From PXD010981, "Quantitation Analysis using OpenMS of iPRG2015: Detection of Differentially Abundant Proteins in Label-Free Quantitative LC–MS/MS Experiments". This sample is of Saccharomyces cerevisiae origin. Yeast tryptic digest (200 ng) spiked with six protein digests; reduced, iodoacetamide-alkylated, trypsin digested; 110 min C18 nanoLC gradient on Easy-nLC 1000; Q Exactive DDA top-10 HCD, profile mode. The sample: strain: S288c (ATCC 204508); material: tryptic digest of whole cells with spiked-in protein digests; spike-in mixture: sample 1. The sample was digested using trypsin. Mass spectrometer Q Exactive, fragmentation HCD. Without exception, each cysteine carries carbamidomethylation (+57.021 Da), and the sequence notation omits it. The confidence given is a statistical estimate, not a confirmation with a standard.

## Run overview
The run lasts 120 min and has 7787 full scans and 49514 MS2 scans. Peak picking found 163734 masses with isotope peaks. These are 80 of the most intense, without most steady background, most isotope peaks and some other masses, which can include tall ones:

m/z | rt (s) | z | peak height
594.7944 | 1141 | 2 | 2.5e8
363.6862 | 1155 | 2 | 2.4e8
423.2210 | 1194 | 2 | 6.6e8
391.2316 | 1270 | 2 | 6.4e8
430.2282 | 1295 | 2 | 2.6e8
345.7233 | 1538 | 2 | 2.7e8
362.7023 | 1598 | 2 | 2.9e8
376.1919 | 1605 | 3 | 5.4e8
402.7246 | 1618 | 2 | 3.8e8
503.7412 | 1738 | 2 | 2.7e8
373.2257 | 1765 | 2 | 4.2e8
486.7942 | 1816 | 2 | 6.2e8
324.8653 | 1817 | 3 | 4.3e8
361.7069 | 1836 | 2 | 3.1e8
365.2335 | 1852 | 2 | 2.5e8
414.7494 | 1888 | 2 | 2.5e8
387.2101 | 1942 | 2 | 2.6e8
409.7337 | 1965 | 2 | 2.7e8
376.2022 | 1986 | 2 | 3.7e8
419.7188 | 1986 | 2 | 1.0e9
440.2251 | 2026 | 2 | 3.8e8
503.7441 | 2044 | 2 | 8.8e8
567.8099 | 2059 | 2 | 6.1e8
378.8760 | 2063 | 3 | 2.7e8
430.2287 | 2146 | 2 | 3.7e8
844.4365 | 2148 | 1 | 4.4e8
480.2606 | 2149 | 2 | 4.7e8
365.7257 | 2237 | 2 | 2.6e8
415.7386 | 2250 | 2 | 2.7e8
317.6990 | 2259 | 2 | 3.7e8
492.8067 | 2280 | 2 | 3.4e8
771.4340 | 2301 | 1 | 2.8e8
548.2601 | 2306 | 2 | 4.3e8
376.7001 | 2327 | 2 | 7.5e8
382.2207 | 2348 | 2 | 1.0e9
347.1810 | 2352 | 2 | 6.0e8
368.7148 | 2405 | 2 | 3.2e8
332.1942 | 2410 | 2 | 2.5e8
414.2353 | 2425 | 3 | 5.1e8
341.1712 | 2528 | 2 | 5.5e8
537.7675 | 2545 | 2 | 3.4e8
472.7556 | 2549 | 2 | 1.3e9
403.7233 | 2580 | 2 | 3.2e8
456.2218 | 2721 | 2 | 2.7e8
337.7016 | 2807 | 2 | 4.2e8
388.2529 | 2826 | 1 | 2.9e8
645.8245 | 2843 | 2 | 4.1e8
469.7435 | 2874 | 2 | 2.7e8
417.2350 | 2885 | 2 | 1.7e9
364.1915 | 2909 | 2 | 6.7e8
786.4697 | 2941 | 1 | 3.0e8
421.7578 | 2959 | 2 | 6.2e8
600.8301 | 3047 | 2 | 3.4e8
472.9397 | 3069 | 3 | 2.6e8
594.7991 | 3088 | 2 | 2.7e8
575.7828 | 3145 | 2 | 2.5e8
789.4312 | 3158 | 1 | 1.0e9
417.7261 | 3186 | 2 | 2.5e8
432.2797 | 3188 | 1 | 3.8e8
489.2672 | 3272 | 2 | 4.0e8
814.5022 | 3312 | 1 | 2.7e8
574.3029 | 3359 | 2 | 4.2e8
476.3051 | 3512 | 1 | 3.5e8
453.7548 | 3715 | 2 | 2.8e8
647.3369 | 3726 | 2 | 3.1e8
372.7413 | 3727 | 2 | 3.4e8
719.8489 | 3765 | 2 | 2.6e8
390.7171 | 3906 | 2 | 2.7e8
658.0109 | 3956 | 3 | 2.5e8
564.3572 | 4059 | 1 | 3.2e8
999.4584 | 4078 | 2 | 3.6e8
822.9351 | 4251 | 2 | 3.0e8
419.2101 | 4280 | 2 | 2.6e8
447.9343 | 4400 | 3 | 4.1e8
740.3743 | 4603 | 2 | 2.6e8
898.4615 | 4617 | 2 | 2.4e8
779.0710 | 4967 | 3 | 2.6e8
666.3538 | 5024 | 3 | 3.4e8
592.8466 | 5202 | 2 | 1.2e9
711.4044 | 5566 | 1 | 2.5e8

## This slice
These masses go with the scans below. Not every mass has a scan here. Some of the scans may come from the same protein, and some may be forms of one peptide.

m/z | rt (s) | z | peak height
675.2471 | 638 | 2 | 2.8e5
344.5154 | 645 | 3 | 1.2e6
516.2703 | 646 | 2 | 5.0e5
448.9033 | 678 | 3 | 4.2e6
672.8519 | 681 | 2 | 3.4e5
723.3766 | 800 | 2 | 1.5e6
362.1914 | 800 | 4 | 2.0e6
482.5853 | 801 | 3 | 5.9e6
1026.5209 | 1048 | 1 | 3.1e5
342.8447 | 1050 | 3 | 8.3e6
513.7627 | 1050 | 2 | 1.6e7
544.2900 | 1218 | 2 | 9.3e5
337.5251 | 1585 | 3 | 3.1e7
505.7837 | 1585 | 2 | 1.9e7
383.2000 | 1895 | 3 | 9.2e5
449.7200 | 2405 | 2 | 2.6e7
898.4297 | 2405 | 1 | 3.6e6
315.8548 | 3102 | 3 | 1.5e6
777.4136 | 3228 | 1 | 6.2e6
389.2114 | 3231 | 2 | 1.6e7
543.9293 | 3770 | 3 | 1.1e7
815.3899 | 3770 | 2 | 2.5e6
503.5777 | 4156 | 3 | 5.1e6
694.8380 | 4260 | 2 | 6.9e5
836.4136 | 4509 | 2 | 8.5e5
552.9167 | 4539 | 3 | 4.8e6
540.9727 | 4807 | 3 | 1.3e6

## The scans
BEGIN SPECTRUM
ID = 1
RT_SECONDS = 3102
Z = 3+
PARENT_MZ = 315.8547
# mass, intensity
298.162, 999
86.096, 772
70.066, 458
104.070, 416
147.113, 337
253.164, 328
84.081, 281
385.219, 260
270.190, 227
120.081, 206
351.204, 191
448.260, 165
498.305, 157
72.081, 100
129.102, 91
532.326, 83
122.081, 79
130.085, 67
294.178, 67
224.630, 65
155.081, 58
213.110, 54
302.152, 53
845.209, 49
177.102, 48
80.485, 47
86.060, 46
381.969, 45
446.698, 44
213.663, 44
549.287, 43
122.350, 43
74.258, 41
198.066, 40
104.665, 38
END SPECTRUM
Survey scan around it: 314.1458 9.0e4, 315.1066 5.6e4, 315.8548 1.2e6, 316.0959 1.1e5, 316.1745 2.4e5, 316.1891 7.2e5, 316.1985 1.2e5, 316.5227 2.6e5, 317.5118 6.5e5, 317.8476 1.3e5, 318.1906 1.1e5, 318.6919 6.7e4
Peptide call: IRLDPGFK, probability 99%
Peak labels: {"147.11": "y1", "294.18": "y2", "351.20": "y3", "448.26": "y4", "224.63": "y4^2", "270.19": "b2", "498.31": "b4", "129.10": "y1-H2O", "130.09": "y1-NH3", "253.16": "b2-NH3", "155.08": "internal PG", "302.15": "internal PGF", "385.22": "internal RLD", "70.07": "imm(P)", "84.08": "imm(K-NH3)", "86.10": "imm(L/I)", "120.08": "imm(F)"}

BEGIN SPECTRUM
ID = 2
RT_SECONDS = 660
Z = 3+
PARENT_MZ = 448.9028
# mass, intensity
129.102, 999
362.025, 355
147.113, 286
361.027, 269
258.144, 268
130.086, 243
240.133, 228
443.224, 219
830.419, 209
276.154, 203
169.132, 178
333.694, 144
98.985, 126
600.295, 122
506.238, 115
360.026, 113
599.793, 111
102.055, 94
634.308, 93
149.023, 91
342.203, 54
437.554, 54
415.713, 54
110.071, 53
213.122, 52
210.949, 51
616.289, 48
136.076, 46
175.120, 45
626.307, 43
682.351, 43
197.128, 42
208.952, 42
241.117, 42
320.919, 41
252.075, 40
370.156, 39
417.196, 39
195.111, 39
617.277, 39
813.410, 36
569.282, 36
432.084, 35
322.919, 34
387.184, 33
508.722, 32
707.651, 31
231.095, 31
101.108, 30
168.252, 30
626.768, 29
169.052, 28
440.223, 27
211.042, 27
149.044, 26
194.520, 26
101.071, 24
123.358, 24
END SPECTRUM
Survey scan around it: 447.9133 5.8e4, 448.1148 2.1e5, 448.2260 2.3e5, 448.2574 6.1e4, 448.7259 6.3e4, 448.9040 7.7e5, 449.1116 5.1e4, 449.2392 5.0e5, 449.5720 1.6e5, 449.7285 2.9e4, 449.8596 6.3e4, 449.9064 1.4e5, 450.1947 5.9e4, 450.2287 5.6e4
Peptide call: KEEKPVQTEEK, probability 99%
Peak labels: {"147.11": "y1", "276.15": "y2", "506.24": "y4", "634.31": "y5", "830.42": "y7", "415.71": "y7^2", "258.14": "b2", "387.18": "b3", "599.79": "b10^2", "129.10": "y1-H2O", "130.09": "y1-NH3", "616.29": "y5-H2O", "617.28": "y5-NH3", "813.41": "y7-NH3", "600.30": "y10-NH3^2", "240.13": "b2-H2O", "241.12": "b2-NH3", "370.16": "b3-NH3", "101.11": "a1", "443.22": "parent-NH3^3", "169.13": "internal PV-CO", "197.13": "internal PV", "231.10": "internal TE", "101.07": "imm(Q)", "102.06": "imm(E)"}

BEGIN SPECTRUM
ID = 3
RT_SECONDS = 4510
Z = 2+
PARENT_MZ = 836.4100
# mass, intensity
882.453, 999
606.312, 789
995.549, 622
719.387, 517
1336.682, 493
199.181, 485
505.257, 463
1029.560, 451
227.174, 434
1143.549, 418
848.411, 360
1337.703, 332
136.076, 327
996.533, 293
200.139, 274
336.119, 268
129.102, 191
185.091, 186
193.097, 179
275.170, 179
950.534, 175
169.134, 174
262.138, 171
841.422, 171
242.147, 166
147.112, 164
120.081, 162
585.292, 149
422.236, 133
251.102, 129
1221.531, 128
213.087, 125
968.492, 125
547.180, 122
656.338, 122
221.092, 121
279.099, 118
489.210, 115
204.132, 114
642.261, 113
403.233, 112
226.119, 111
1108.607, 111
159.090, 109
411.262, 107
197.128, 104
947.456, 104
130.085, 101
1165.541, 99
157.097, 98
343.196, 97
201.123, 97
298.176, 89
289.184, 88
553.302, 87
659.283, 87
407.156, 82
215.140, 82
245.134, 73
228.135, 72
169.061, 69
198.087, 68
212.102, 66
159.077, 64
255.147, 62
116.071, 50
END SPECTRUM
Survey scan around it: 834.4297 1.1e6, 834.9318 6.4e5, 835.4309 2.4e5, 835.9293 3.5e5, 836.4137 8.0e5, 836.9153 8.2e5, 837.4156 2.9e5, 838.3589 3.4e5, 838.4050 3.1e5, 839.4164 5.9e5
Peptide call: STM[+15.9949]GGNLLYLTGSVDK, probability 90%
Peak labels: {"147.11": "y1", "262.14": "y2", "505.26": "y5", "606.31": "y6", "719.39": "y7", "882.45": "y8", "995.55": "y9", "1108.61": "y10", "1336.68": "y13", "336.12": "b3", "129.10": "y1-H2O", "130.09": "y1-NH3", "343.20": "y3-H2O", "547.18": "b6-NH3", "659.28": "b7-H2O", "136.08": "imm(Y)"}

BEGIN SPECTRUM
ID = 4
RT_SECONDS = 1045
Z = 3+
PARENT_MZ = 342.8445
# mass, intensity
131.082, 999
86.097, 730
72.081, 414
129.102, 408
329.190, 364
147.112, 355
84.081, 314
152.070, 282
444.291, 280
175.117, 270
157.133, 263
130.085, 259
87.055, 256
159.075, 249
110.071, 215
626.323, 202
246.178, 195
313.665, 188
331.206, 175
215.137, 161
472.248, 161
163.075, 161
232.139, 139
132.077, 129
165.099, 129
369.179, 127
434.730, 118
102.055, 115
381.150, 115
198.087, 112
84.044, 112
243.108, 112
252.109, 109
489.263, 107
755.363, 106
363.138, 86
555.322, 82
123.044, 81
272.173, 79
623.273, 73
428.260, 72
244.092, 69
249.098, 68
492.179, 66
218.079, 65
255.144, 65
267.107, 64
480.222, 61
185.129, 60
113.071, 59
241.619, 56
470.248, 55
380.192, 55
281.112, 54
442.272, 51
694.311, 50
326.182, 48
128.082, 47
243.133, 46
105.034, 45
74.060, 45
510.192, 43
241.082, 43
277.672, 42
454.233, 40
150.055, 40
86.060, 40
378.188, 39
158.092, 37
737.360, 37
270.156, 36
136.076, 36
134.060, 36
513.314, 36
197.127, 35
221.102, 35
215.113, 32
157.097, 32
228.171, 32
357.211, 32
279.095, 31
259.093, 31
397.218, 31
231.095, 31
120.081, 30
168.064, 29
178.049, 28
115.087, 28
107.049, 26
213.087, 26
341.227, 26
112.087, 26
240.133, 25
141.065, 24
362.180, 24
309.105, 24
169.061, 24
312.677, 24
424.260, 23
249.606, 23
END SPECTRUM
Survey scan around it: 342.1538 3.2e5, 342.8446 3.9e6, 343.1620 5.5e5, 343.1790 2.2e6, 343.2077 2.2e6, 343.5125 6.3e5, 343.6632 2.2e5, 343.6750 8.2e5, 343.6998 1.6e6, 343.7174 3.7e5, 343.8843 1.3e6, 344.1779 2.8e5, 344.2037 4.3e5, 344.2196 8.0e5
Peptide call: SALEHNEVK, probability 99%
Peak labels: {"147.11": "y1", "74.06": "y1^2", "246.18": "y2", "489.26": "y4", "626.32": "y5", "313.67": "y5^2", "755.36": "y6", "378.19": "y6^2", "434.73": "y7^2", "470.25": "y8^2", "159.08": "b2", "129.10": "y1-H2O", "130.09": "y1-NH3", "228.17": "y2-H2O", "357.21": "y3-H2O", "472.25": "y4-NH3", "737.36": "y6-H2O", "369.18": "y6-H2O^2", "141.07": "b2-H2O", "131.08": "a2", "157.13": "internal AL-CO", "185.13": "internal AL", "215.14": "internal LE-CO", "243.13": "internal LE", "244.09": "internal NE", "249.10": "internal EH-H2O", "252.11": "internal HN", "267.11": "internal EH", "362.18": "internal LEH-H2O", "363.14": "internal EHN-H2O", "380.19": "internal LEH", "381.15": "internal EHN", "480.22": "internal HNEV", "510.19": "internal EHNE", "72.08": "imm(V)", "84.04": "imm(E-H2O)", "84.08": "imm(K-NH3)", "86.10": "imm(L/I)", "87.06": "imm(N)", "102.06": "imm(E)", "110.07": "imm(H)"}

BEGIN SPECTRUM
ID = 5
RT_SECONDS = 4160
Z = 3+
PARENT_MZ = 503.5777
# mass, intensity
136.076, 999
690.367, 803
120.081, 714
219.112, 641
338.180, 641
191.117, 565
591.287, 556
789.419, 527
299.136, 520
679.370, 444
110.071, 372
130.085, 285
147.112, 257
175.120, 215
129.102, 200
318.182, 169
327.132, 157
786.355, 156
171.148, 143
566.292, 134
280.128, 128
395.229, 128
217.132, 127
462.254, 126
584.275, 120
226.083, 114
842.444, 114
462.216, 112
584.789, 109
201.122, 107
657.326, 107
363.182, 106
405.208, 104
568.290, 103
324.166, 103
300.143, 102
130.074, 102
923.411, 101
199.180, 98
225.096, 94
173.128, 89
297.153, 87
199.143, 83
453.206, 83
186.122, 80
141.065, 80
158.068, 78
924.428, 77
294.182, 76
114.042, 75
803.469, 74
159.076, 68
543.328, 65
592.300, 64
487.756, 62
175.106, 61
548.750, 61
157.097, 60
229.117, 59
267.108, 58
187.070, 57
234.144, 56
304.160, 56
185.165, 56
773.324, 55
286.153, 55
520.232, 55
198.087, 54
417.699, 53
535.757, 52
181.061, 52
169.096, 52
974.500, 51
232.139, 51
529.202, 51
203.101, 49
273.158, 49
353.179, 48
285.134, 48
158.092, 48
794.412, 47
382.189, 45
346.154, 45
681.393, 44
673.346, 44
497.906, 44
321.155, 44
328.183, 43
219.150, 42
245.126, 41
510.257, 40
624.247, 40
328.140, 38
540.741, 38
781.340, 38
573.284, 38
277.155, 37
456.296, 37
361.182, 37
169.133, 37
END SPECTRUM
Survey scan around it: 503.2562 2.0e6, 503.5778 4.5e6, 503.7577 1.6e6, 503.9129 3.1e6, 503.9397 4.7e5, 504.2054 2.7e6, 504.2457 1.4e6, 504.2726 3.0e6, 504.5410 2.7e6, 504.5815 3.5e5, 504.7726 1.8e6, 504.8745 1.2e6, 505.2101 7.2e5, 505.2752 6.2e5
Peptide call: QNVPFHEFDTFK, probability 99%
Peak labels: {"147.11": "y1", "294.18": "y2", "395.23": "y3", "510.26": "y4", "657.33": "y5", "786.36": "y6", "923.41": "y7", "462.22": "y7^2", "535.76": "y8^2", "584.28": "y9^2", "129.10": "y1-H2O", "130.09": "y1-NH3", "277.16": "y2-NH3", "453.21": "y7-H2O^2", "225.10": "b2-H2O", "226.08": "b2-NH3", "324.17": "b3-H2O", "568.29": "b5-H2O", "353.18": "b6-H2O^2", "417.70": "b7-H2O^2", "548.75": "b9-H2O^2", "497.91": "parent-NH3^3", "382.19": "internal PFH", "529.20": "internal HEFD", "773.32": "internal PFHEFD", "110.07": "imm(H)", "120.08": "imm(F)"}

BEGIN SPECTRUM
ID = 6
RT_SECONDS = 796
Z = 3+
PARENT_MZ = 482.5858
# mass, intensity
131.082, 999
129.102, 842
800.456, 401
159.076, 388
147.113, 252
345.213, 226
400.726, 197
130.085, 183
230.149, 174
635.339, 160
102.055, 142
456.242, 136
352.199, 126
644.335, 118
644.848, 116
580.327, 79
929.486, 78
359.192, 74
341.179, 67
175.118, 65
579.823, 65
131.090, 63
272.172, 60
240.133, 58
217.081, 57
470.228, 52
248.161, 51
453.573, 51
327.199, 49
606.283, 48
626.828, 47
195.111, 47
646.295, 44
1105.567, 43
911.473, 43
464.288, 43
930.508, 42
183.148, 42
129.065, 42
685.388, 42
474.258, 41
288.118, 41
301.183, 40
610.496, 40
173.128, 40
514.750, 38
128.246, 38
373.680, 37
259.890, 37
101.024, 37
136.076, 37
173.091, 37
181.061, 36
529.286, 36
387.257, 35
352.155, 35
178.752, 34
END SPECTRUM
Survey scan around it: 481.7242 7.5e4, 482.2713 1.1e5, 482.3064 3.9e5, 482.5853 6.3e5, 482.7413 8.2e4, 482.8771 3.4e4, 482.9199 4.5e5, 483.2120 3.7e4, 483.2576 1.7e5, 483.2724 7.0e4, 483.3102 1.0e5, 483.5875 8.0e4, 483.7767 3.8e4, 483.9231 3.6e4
Peptide call: SAETKEPTKEPTK, probability 99%
Peak labels: {"147.11": "y1", "248.16": "y2", "345.21": "y3", "474.26": "y4", "352.20": "y6^2", "800.46": "y7", "400.73": "y7^2", "929.49": "y8", "579.82": "y10^2", "644.34": "y11^2", "453.57": "y12^3", "159.08": "b2", "288.12": "b3", "646.30": "b6", "129.10": "y1-H2O", "130.09": "y1-NH3", "230.15": "y2-H2O", "327.20": "y3-H2O", "456.24": "y4-H2O", "685.39": "y6-H2O", "911.47": "y8-H2O", "635.34": "y11-H2O^2", "131.08": "a2", "341.18": "internal ETK-H2O", "359.19": "internal ETK", "102.06": "imm(E)", "580.33": "y10^2+i"}

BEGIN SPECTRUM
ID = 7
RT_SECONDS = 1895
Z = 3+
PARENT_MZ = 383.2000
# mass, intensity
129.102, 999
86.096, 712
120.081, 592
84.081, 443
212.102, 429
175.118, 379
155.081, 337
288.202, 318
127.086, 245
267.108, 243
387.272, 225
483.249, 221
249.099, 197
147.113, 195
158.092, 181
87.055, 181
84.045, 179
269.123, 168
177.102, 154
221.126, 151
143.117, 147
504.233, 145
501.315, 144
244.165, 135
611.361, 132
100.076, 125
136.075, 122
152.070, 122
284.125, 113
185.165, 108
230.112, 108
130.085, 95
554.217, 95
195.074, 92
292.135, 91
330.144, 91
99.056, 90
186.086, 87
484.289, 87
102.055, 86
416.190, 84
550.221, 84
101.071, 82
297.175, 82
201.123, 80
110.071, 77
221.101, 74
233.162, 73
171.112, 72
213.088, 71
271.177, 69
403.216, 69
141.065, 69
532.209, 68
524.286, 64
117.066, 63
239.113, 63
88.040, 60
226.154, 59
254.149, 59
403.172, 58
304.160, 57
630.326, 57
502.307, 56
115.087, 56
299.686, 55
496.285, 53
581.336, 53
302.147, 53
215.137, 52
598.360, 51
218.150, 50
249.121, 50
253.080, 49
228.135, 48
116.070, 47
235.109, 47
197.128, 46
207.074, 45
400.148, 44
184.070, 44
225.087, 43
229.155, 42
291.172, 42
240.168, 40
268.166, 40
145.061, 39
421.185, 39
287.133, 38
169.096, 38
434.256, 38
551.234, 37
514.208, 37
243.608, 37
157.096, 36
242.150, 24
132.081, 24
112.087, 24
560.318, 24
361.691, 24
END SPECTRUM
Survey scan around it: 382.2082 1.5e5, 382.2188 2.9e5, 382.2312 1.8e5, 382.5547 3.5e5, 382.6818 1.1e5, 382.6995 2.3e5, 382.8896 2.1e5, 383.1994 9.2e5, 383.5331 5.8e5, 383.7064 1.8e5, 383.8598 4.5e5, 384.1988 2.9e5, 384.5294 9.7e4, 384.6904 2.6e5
Peptide call: EHPGEPNVIR, probability 99%
Peak labels: {"175.12": "y1", "288.20": "y2", "387.27": "y3", "501.32": "y4", "598.36": "y5", "299.69": "y5^2", "267.11": "b2", "421.19": "b4", "550.22": "b5", "158.09": "y1-NH3", "271.18": "y2-NH3", "484.29": "y4-NH3", "581.34": "y5-NH3", "291.17": "y5-NH3^2", "249.10": "b2-H2O", "403.17": "b4-H2O", "532.21": "b5-H2O", "102.06": "a1", "239.11": "a2", "284.13": "internal PGE", "84.05": "imm(E-H2O)", "86.10": "imm(L/I)", "87.06": "imm(N)", "110.07": "imm(H)", "112.09": "imm(R-NH3)"}

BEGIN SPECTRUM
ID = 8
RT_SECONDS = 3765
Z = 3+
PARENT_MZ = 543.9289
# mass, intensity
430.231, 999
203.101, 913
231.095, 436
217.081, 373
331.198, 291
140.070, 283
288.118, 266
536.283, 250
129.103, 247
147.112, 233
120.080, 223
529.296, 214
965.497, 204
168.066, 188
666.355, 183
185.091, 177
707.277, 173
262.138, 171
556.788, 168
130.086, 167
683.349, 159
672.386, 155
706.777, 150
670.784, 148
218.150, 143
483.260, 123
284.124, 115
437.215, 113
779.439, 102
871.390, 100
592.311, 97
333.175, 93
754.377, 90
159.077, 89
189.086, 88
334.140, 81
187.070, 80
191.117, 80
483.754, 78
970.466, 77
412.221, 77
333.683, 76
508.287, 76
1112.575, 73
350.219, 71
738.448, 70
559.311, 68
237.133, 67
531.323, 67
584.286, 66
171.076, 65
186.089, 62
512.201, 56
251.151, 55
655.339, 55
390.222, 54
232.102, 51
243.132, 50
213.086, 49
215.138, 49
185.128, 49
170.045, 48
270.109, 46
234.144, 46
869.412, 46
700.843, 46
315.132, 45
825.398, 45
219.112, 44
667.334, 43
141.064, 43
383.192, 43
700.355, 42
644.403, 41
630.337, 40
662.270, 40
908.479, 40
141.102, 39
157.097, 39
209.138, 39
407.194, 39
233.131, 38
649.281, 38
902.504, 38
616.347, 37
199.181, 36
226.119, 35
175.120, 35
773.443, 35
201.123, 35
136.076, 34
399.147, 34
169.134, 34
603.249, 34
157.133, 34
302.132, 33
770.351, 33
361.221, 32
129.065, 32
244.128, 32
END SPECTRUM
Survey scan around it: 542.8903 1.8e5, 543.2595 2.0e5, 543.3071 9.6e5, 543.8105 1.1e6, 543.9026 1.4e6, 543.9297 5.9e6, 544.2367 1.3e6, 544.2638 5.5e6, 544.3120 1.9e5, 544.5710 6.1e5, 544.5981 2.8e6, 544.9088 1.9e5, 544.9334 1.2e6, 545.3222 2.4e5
Peptide call: TETDAFGEIHVPADK, probability 99%
Peak labels: {"147.11": "y1", "262.14": "y2", "333.18": "y3", "430.23": "y4", "529.30": "y5", "666.36": "y6", "333.68": "y6^2", "779.44": "y7", "390.22": "y7^2", "908.48": "y8", "965.50": "y9", "483.26": "y9^2", "1112.58": "y10", "556.79": "y10^2", "592.31": "y11^2", "700.36": "y13^2", "231.10": "b2", "129.10": "y1-H2O", "130.09": "y1-NH3", "244.13": "y2-H2O", "412.22": "y4-H2O", "213.09": "b2-H2O", "203.10": "a2", "159.08": "internal DA-CO", "187.07": "internal DA", "189.09": "internal TD-CO", "191.12": "internal AF-CO", "209.14": "internal HV-CO", "215.14": "internal EI-CO", "217.08": "internal TD", "219.11": "internal AF", "237.13": "internal HV", "243.13": "internal EI", "251.15": "internal IH", "270.11": "internal TDA-H2O", "284.12": "internal PAD", "288.12": "internal TDA", "334.14": "internal DAF", "350.22": "internal IHV", "383.19": "internal VPAD", "437.22": "internal GEIH", "120.08": "imm(F)"}

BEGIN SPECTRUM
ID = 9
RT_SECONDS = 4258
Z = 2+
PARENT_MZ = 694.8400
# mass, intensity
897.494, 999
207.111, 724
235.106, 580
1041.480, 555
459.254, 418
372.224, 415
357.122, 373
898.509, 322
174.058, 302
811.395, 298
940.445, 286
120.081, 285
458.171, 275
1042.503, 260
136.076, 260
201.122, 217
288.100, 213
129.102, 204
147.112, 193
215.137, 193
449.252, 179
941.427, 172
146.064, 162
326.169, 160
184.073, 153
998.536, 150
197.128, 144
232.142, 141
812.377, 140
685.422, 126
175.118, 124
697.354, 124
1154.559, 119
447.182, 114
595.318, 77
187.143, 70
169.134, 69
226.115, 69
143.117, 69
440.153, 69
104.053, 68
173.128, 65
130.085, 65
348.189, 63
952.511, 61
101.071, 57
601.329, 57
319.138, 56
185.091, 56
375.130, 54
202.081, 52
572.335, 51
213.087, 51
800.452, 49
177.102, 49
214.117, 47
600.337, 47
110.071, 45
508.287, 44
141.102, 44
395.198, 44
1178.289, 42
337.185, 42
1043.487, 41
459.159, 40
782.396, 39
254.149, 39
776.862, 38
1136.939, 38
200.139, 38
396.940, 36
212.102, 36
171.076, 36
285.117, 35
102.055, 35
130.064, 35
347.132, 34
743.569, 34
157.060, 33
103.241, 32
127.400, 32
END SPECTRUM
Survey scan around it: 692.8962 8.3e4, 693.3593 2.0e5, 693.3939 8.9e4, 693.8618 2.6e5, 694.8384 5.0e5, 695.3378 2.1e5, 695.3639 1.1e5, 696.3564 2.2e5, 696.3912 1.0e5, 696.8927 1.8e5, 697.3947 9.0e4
Peptide call: SFLTEDTSLYGR, probability 99%
Peak labels: {"175.12": "y1", "232.14": "y2", "395.20": "y3", "508.29": "y4", "595.32": "y5", "811.40": "y7", "940.45": "y8", "1041.48": "y9", "1154.56": "y10", "235.11": "b2", "348.19": "b3", "207.11": "a2", "102.06": "imm(E)", "120.08": "imm(F)", "136.08": "imm(Y)"}

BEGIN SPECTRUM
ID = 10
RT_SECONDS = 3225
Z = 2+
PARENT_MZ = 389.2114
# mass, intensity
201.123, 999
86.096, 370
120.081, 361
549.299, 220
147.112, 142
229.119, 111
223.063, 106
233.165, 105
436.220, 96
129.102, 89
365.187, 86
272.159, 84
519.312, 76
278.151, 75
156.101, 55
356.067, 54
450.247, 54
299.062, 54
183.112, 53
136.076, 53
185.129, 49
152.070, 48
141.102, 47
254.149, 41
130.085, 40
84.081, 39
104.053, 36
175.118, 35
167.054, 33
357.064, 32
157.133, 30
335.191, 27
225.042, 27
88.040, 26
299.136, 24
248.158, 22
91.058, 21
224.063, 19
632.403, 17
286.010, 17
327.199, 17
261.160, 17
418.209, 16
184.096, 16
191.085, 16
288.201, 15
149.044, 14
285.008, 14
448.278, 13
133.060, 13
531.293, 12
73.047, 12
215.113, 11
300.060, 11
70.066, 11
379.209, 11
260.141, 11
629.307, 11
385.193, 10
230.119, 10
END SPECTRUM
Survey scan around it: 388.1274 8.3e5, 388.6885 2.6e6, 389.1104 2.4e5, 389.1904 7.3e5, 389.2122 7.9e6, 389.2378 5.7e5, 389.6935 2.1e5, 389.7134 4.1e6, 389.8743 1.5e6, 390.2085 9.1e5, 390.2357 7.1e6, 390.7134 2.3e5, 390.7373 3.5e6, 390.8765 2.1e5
Peptide call: DILASMK, probability 99%
Peak labels: {"147.11": "y1", "278.15": "y2", "365.19": "y3", "436.22": "y4", "549.30": "y5", "229.12": "b2", "129.10": "y1-H2O", "130.09": "y1-NH3", "260.14": "y2-H2O", "418.21": "y4-H2O", "531.29": "y5-H2O", "88.04": "a1", "201.12": "a2", "157.13": "internal LA-CO", "185.13": "internal LA", "254.15": "internal LAS-H2O", "272.16": "internal LAS", "84.08": "imm(K-NH3)", "86.10": "imm(L/I)", "104.05": "imm(M)"}

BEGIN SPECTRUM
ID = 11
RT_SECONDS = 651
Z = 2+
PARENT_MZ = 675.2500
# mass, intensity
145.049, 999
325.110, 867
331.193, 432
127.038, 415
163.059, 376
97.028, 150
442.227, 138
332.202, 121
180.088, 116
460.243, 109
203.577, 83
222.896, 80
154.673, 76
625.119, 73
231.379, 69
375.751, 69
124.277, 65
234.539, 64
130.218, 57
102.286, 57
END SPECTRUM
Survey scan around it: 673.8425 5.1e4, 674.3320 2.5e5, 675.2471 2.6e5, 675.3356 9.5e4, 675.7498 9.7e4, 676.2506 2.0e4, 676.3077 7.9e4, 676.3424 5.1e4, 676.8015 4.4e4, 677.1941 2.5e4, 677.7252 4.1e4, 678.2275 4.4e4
Peptide call: no reliable match

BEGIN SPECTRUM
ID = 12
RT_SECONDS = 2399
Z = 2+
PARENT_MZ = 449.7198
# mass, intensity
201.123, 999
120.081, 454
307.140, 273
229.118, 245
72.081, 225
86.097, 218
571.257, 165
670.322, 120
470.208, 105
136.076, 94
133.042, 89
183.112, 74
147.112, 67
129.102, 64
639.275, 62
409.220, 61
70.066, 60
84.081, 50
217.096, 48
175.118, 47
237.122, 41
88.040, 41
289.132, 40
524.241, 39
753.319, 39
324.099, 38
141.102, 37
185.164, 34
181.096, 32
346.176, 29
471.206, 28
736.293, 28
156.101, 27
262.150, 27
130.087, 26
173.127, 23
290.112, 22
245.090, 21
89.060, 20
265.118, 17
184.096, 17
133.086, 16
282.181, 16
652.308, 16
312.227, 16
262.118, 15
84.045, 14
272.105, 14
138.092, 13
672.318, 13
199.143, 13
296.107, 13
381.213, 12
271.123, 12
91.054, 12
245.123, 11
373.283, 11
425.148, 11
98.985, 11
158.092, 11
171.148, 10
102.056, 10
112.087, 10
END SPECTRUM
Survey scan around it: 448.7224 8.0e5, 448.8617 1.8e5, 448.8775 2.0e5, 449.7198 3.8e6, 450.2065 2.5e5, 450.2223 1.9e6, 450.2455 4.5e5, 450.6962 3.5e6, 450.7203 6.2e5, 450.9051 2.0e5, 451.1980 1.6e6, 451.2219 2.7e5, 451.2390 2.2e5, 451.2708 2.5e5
Peptide call: DLVTYCK, probability 99%
Peak labels: {"147.11": "y1", "307.14": "y2", "470.21": "y3", "571.26": "y4", "670.32": "y5", "229.12": "b2", "129.10": "y1-H2O", "130.09": "y1-NH3", "289.13": "y2-H2O", "290.11": "y2-NH3", "652.31": "y5-H2O", "88.04": "a1", "201.12": "a2", "237.12": "internal TY-CO", "265.12": "internal TY", "296.11": "internal YC-CO", "324.10": "internal YC", "425.15": "internal TYC", "72.08": "imm(V)", "84.08": "imm(K-NH3)", "86.10": "imm(L/I)", "133.04": "imm(C(cam))", "136.08": "imm(Y)"}

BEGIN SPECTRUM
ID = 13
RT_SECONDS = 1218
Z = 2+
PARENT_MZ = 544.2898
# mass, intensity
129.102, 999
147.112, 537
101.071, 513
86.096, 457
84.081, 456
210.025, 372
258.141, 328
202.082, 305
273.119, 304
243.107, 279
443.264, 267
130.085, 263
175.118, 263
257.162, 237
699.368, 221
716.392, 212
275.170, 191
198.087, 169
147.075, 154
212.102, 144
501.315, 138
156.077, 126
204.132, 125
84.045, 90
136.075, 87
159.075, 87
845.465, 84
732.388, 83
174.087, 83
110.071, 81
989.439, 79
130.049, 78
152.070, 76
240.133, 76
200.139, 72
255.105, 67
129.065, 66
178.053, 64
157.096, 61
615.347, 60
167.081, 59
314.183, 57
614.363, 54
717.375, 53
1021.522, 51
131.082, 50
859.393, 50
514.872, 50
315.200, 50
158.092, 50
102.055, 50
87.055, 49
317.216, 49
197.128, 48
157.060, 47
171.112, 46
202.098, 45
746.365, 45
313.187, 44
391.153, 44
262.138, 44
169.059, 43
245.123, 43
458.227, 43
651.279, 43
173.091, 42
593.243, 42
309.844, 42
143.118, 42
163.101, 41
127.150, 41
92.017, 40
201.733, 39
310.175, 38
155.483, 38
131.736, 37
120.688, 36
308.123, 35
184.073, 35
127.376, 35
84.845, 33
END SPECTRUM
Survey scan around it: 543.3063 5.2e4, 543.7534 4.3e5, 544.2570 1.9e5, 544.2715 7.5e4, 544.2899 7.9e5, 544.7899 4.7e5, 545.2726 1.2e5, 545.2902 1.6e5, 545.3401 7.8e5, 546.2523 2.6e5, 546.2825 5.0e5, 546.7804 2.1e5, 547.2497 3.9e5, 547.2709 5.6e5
Peptide call: NSAVTTAPAQK, probability 95%
Peak labels: {"147.11": "y1", "275.17": "y2", "443.26": "y4", "615.35": "y6", "716.39": "y7", "202.08": "b2", "273.12": "b3", "129.10": "y1-H2O", "130.09": "y1-NH3", "257.16": "y2-H2O", "699.37": "y7-NH3", "184.07": "b2-H2O", "255.11": "b3-H2O", "87.06": "a1", "174.09": "a2", "245.12": "a3", "240.13": "internal APA", "84.05": "imm(Q-NH3)", "84.08": "imm(K-NH3)", "101.07": "imm(Q)"}

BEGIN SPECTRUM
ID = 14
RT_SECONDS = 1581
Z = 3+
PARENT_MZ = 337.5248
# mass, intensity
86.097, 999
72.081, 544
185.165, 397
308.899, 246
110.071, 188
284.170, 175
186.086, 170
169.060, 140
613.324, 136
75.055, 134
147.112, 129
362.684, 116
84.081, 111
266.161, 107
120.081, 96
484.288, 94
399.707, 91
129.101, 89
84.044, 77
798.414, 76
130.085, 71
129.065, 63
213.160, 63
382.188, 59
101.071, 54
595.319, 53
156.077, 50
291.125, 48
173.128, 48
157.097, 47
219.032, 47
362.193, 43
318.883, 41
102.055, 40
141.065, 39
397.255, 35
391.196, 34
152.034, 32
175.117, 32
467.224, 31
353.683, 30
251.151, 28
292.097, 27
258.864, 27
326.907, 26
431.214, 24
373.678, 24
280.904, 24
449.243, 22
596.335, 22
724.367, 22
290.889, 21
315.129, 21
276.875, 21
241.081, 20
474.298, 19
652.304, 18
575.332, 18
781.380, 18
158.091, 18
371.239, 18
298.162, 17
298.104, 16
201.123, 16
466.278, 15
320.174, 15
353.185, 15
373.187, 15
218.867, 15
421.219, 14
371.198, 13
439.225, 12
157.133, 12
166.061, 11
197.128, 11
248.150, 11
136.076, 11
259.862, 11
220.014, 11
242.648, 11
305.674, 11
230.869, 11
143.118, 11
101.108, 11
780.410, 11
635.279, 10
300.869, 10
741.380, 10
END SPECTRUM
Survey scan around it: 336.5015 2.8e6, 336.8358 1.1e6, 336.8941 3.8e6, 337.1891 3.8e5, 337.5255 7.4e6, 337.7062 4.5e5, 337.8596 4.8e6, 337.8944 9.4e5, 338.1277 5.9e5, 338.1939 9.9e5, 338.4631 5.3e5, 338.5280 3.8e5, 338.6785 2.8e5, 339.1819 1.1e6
Peptide call: LVGQESIHK, probability 99%
Peak labels: {"147.11": "y1", "284.17": "y2", "397.26": "y3", "484.29": "y4", "242.65": "y4^2", "613.32": "y5", "741.38": "y6", "371.20": "y6^2", "798.41": "y7", "399.71": "y7^2", "449.24": "y8^2", "213.16": "b2", "129.10": "y1-H2O", "130.09": "y1-NH3", "266.16": "y2-H2O", "466.28": "y4-H2O", "595.32": "y5-H2O", "298.16": "y5-H2O^2", "724.37": "y6-NH3", "362.19": "y6-H2O^2", "362.68": "y6-NH3^2", "780.41": "y7-H2O", "781.38": "y7-NH3", "391.20": "y7-NH3^2", "185.17": "a2", "157.10": "internal VG", "158.09": "internal GQ-CO", "173.13": "internal SI-CO", "186.09": "internal GQ", "201.12": "internal SI", "251.15": "internal IH", "315.13": "internal GQE", "467.22": "internal ESIH", "72.08": "imm(V)", "84.04": "imm(E-H2O)", "84.08": "imm(K-NH3)", "86.10": "imm(L/I)", "101.07": "imm(Q)", "101.11": "imm(K)", "102.06": "imm(E)", "110.07": "imm(H)"}

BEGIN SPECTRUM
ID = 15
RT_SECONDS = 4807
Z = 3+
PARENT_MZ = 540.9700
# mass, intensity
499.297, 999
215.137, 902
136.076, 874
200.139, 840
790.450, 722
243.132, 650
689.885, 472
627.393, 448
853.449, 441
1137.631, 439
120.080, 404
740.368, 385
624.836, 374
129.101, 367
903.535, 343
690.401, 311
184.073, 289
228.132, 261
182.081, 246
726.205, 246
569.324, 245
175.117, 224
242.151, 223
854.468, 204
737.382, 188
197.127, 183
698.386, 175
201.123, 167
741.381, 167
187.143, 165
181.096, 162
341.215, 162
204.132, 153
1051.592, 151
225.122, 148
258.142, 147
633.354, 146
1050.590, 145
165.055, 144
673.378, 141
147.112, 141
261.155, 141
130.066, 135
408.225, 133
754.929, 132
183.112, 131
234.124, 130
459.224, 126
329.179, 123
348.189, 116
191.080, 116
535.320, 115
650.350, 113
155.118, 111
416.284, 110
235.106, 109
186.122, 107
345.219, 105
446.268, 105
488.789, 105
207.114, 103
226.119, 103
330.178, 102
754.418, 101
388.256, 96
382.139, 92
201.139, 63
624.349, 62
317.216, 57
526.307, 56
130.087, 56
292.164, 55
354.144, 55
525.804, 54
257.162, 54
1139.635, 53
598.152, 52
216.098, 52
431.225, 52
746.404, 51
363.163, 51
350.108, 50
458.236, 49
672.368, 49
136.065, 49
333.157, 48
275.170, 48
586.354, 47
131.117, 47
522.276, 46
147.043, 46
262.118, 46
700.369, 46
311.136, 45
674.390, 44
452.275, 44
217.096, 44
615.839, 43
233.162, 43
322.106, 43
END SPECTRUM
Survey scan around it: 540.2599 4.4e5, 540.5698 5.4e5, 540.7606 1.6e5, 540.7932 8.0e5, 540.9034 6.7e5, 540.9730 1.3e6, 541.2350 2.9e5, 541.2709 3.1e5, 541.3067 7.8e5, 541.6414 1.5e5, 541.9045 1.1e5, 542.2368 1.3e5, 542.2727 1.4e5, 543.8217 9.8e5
Peptide call: LELQSFLYKPVQR, probability 90%
Peak labels: {"175.12": "y1", "499.30": "y4", "627.39": "y5", "790.45": "y6", "903.54": "y7", "452.28": "y7^2", "1050.59": "y8", "525.80": "y8^2", "1137.63": "y9", "569.32": "y9^2", "633.35": "y10^2", "689.89": "y11^2", "754.42": "y12^2", "243.13": "b2", "624.35": "y10-H2O^2", "624.84": "y10-NH3^2", "225.12": "b2-H2O", "700.37": "b6-H2O", "215.14": "a2", "197.13": "internal PV", "200.14": "internal VQ-CO", "207.11": "internal SF-CO", "216.10": "internal QS", "217.10": "internal SF-H2O", "228.13": "internal VQ", "235.11": "internal SF", "242.15": "internal LQ", "292.16": "internal YK", "329.18": "internal LQS", "330.18": "internal SFL-H2O", "348.19": "internal SFL", "363.16": "internal QSF", "120.08": "imm(F)", "136.08": "imm(Y)", "526.31": "y8^2+i", "1051.59": "y8+i"}

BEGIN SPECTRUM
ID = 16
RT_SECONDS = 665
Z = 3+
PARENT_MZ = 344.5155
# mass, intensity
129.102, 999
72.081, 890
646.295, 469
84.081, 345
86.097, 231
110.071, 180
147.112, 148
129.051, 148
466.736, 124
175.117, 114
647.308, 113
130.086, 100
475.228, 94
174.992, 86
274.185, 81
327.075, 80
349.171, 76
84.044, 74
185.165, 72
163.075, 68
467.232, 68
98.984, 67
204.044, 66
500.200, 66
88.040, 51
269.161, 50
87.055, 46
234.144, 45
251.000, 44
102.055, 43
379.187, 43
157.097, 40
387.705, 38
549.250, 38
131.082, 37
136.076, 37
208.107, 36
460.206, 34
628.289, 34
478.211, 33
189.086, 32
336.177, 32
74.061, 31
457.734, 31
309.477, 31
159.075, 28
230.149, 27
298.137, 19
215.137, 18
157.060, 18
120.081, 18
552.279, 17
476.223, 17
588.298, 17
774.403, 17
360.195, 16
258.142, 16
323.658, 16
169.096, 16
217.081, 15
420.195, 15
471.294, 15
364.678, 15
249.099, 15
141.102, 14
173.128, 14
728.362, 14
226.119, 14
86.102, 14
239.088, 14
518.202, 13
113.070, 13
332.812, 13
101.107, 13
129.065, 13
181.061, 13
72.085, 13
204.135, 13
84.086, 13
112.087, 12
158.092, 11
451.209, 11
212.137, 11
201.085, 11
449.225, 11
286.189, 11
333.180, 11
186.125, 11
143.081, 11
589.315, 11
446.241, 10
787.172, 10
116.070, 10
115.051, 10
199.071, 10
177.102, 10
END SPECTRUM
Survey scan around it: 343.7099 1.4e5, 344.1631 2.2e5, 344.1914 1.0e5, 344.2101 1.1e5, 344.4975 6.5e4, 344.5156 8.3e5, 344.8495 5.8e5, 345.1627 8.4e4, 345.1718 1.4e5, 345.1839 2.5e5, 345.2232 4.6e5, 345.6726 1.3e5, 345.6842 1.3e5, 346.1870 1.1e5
Peptide call: VGTKPAESDK, probability 99%
Peak labels: {"147.11": "y1", "74.06": "y1^2", "349.17": "y3", "478.21": "y4", "549.25": "y5", "646.30": "y6", "323.66": "y6^2", "774.40": "y7", "387.71": "y7^2", "466.74": "y9^2", "157.10": "b2", "258.14": "b3", "130.09": "y1-NH3", "460.21": "y4-H2O", "628.29": "y6-H2O", "379.19": "y7-NH3^2", "457.73": "y9-H2O^2", "269.16": "b6-NH3^2", "333.18": "b7-H2O^2", "129.10": "a2", "230.15": "a3", "131.08": "internal GT-CO", "141.10": "internal PA-CO", "159.08": "internal GT", "169.10": "internal PA", "189.09": "internal ES-CO", "199.07": "internal ES-H2O", "201.09": "internal AE", "217.08": "internal ES", "298.14": "internal PAE", "500.20": "internal PAESD", "72.08": "imm(V)", "84.04": "imm(E-H2O)", "84.08": "imm(K-NH3)", "88.04": "imm(D)", "101.11": "imm(K)", "102.06": "imm(E)"}

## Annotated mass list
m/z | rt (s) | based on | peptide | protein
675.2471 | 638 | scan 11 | unknown | -
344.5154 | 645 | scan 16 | VGTKPAESDK | SUP35
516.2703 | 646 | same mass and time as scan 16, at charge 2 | VGTKPAESDK | SUP35
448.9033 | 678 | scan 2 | KEEKPVQTEEK | SUP35
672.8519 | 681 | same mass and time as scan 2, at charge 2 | KEEKPVQTEEK | SUP35
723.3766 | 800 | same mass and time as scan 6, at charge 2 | SAETKEPTKEPTK | SUP35
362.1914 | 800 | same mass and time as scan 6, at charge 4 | SAETKEPTKEPTK | SUP35
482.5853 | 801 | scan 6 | SAETKEPTKEPTK | SUP35
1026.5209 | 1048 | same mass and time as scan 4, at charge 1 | SALEHNEVK | PHO88
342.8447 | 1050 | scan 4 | SALEHNEVK | PHO88
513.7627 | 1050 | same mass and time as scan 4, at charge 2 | SALEHNEVK | PHO88
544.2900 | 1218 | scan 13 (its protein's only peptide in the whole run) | NSAVTTAPAQK | SKO1 (rests on one peptide)
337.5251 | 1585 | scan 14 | LVGQESIHK | PYP1
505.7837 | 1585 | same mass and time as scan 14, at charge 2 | LVGQESIHK | PYP1
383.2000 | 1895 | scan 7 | EHPGEPNVIR | PTC5
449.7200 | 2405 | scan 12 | DLVTYCK | PYP1
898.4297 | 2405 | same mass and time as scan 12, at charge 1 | DLVTYCK | PYP1
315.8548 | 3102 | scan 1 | IRLDPGFK | PYP1
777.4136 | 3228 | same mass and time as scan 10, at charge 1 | DILASMK | PYP1
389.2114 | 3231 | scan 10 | DILASMK | PYP1
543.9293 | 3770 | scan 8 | TETDAFGEIHVPADK | FUM1
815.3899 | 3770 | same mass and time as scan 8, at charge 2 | TETDAFGEIHVPADK | FUM1
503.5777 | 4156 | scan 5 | QNVPFHEFDTFK | PYP1
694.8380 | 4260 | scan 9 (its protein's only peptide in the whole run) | SFLTEDTSLYGR | NAR1 (rests on one peptide)
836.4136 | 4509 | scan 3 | STM[+15.9949]GGNLLYLTGSVDK | SUP35
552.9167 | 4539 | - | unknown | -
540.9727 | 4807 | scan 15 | LELQSFLYKPVQR | CDC24

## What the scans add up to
- Scans 1, 5, 10, 12 and 14: 5 peptides of Polyol phosphate phosphatase PYP1 (PYP1, P53981). These scans cover residues 74-81, 112-120, 200-206 and 208-226 of its 241 residues.
- Scans 2, 3, 6 and 16: 4 peptides of Eukaryotic peptide chain release factor GTP-binding subunit (SUP35, P05453). These scans cover residues 161-170, 176-188, 195-205 and 274-289 of its 685 residues.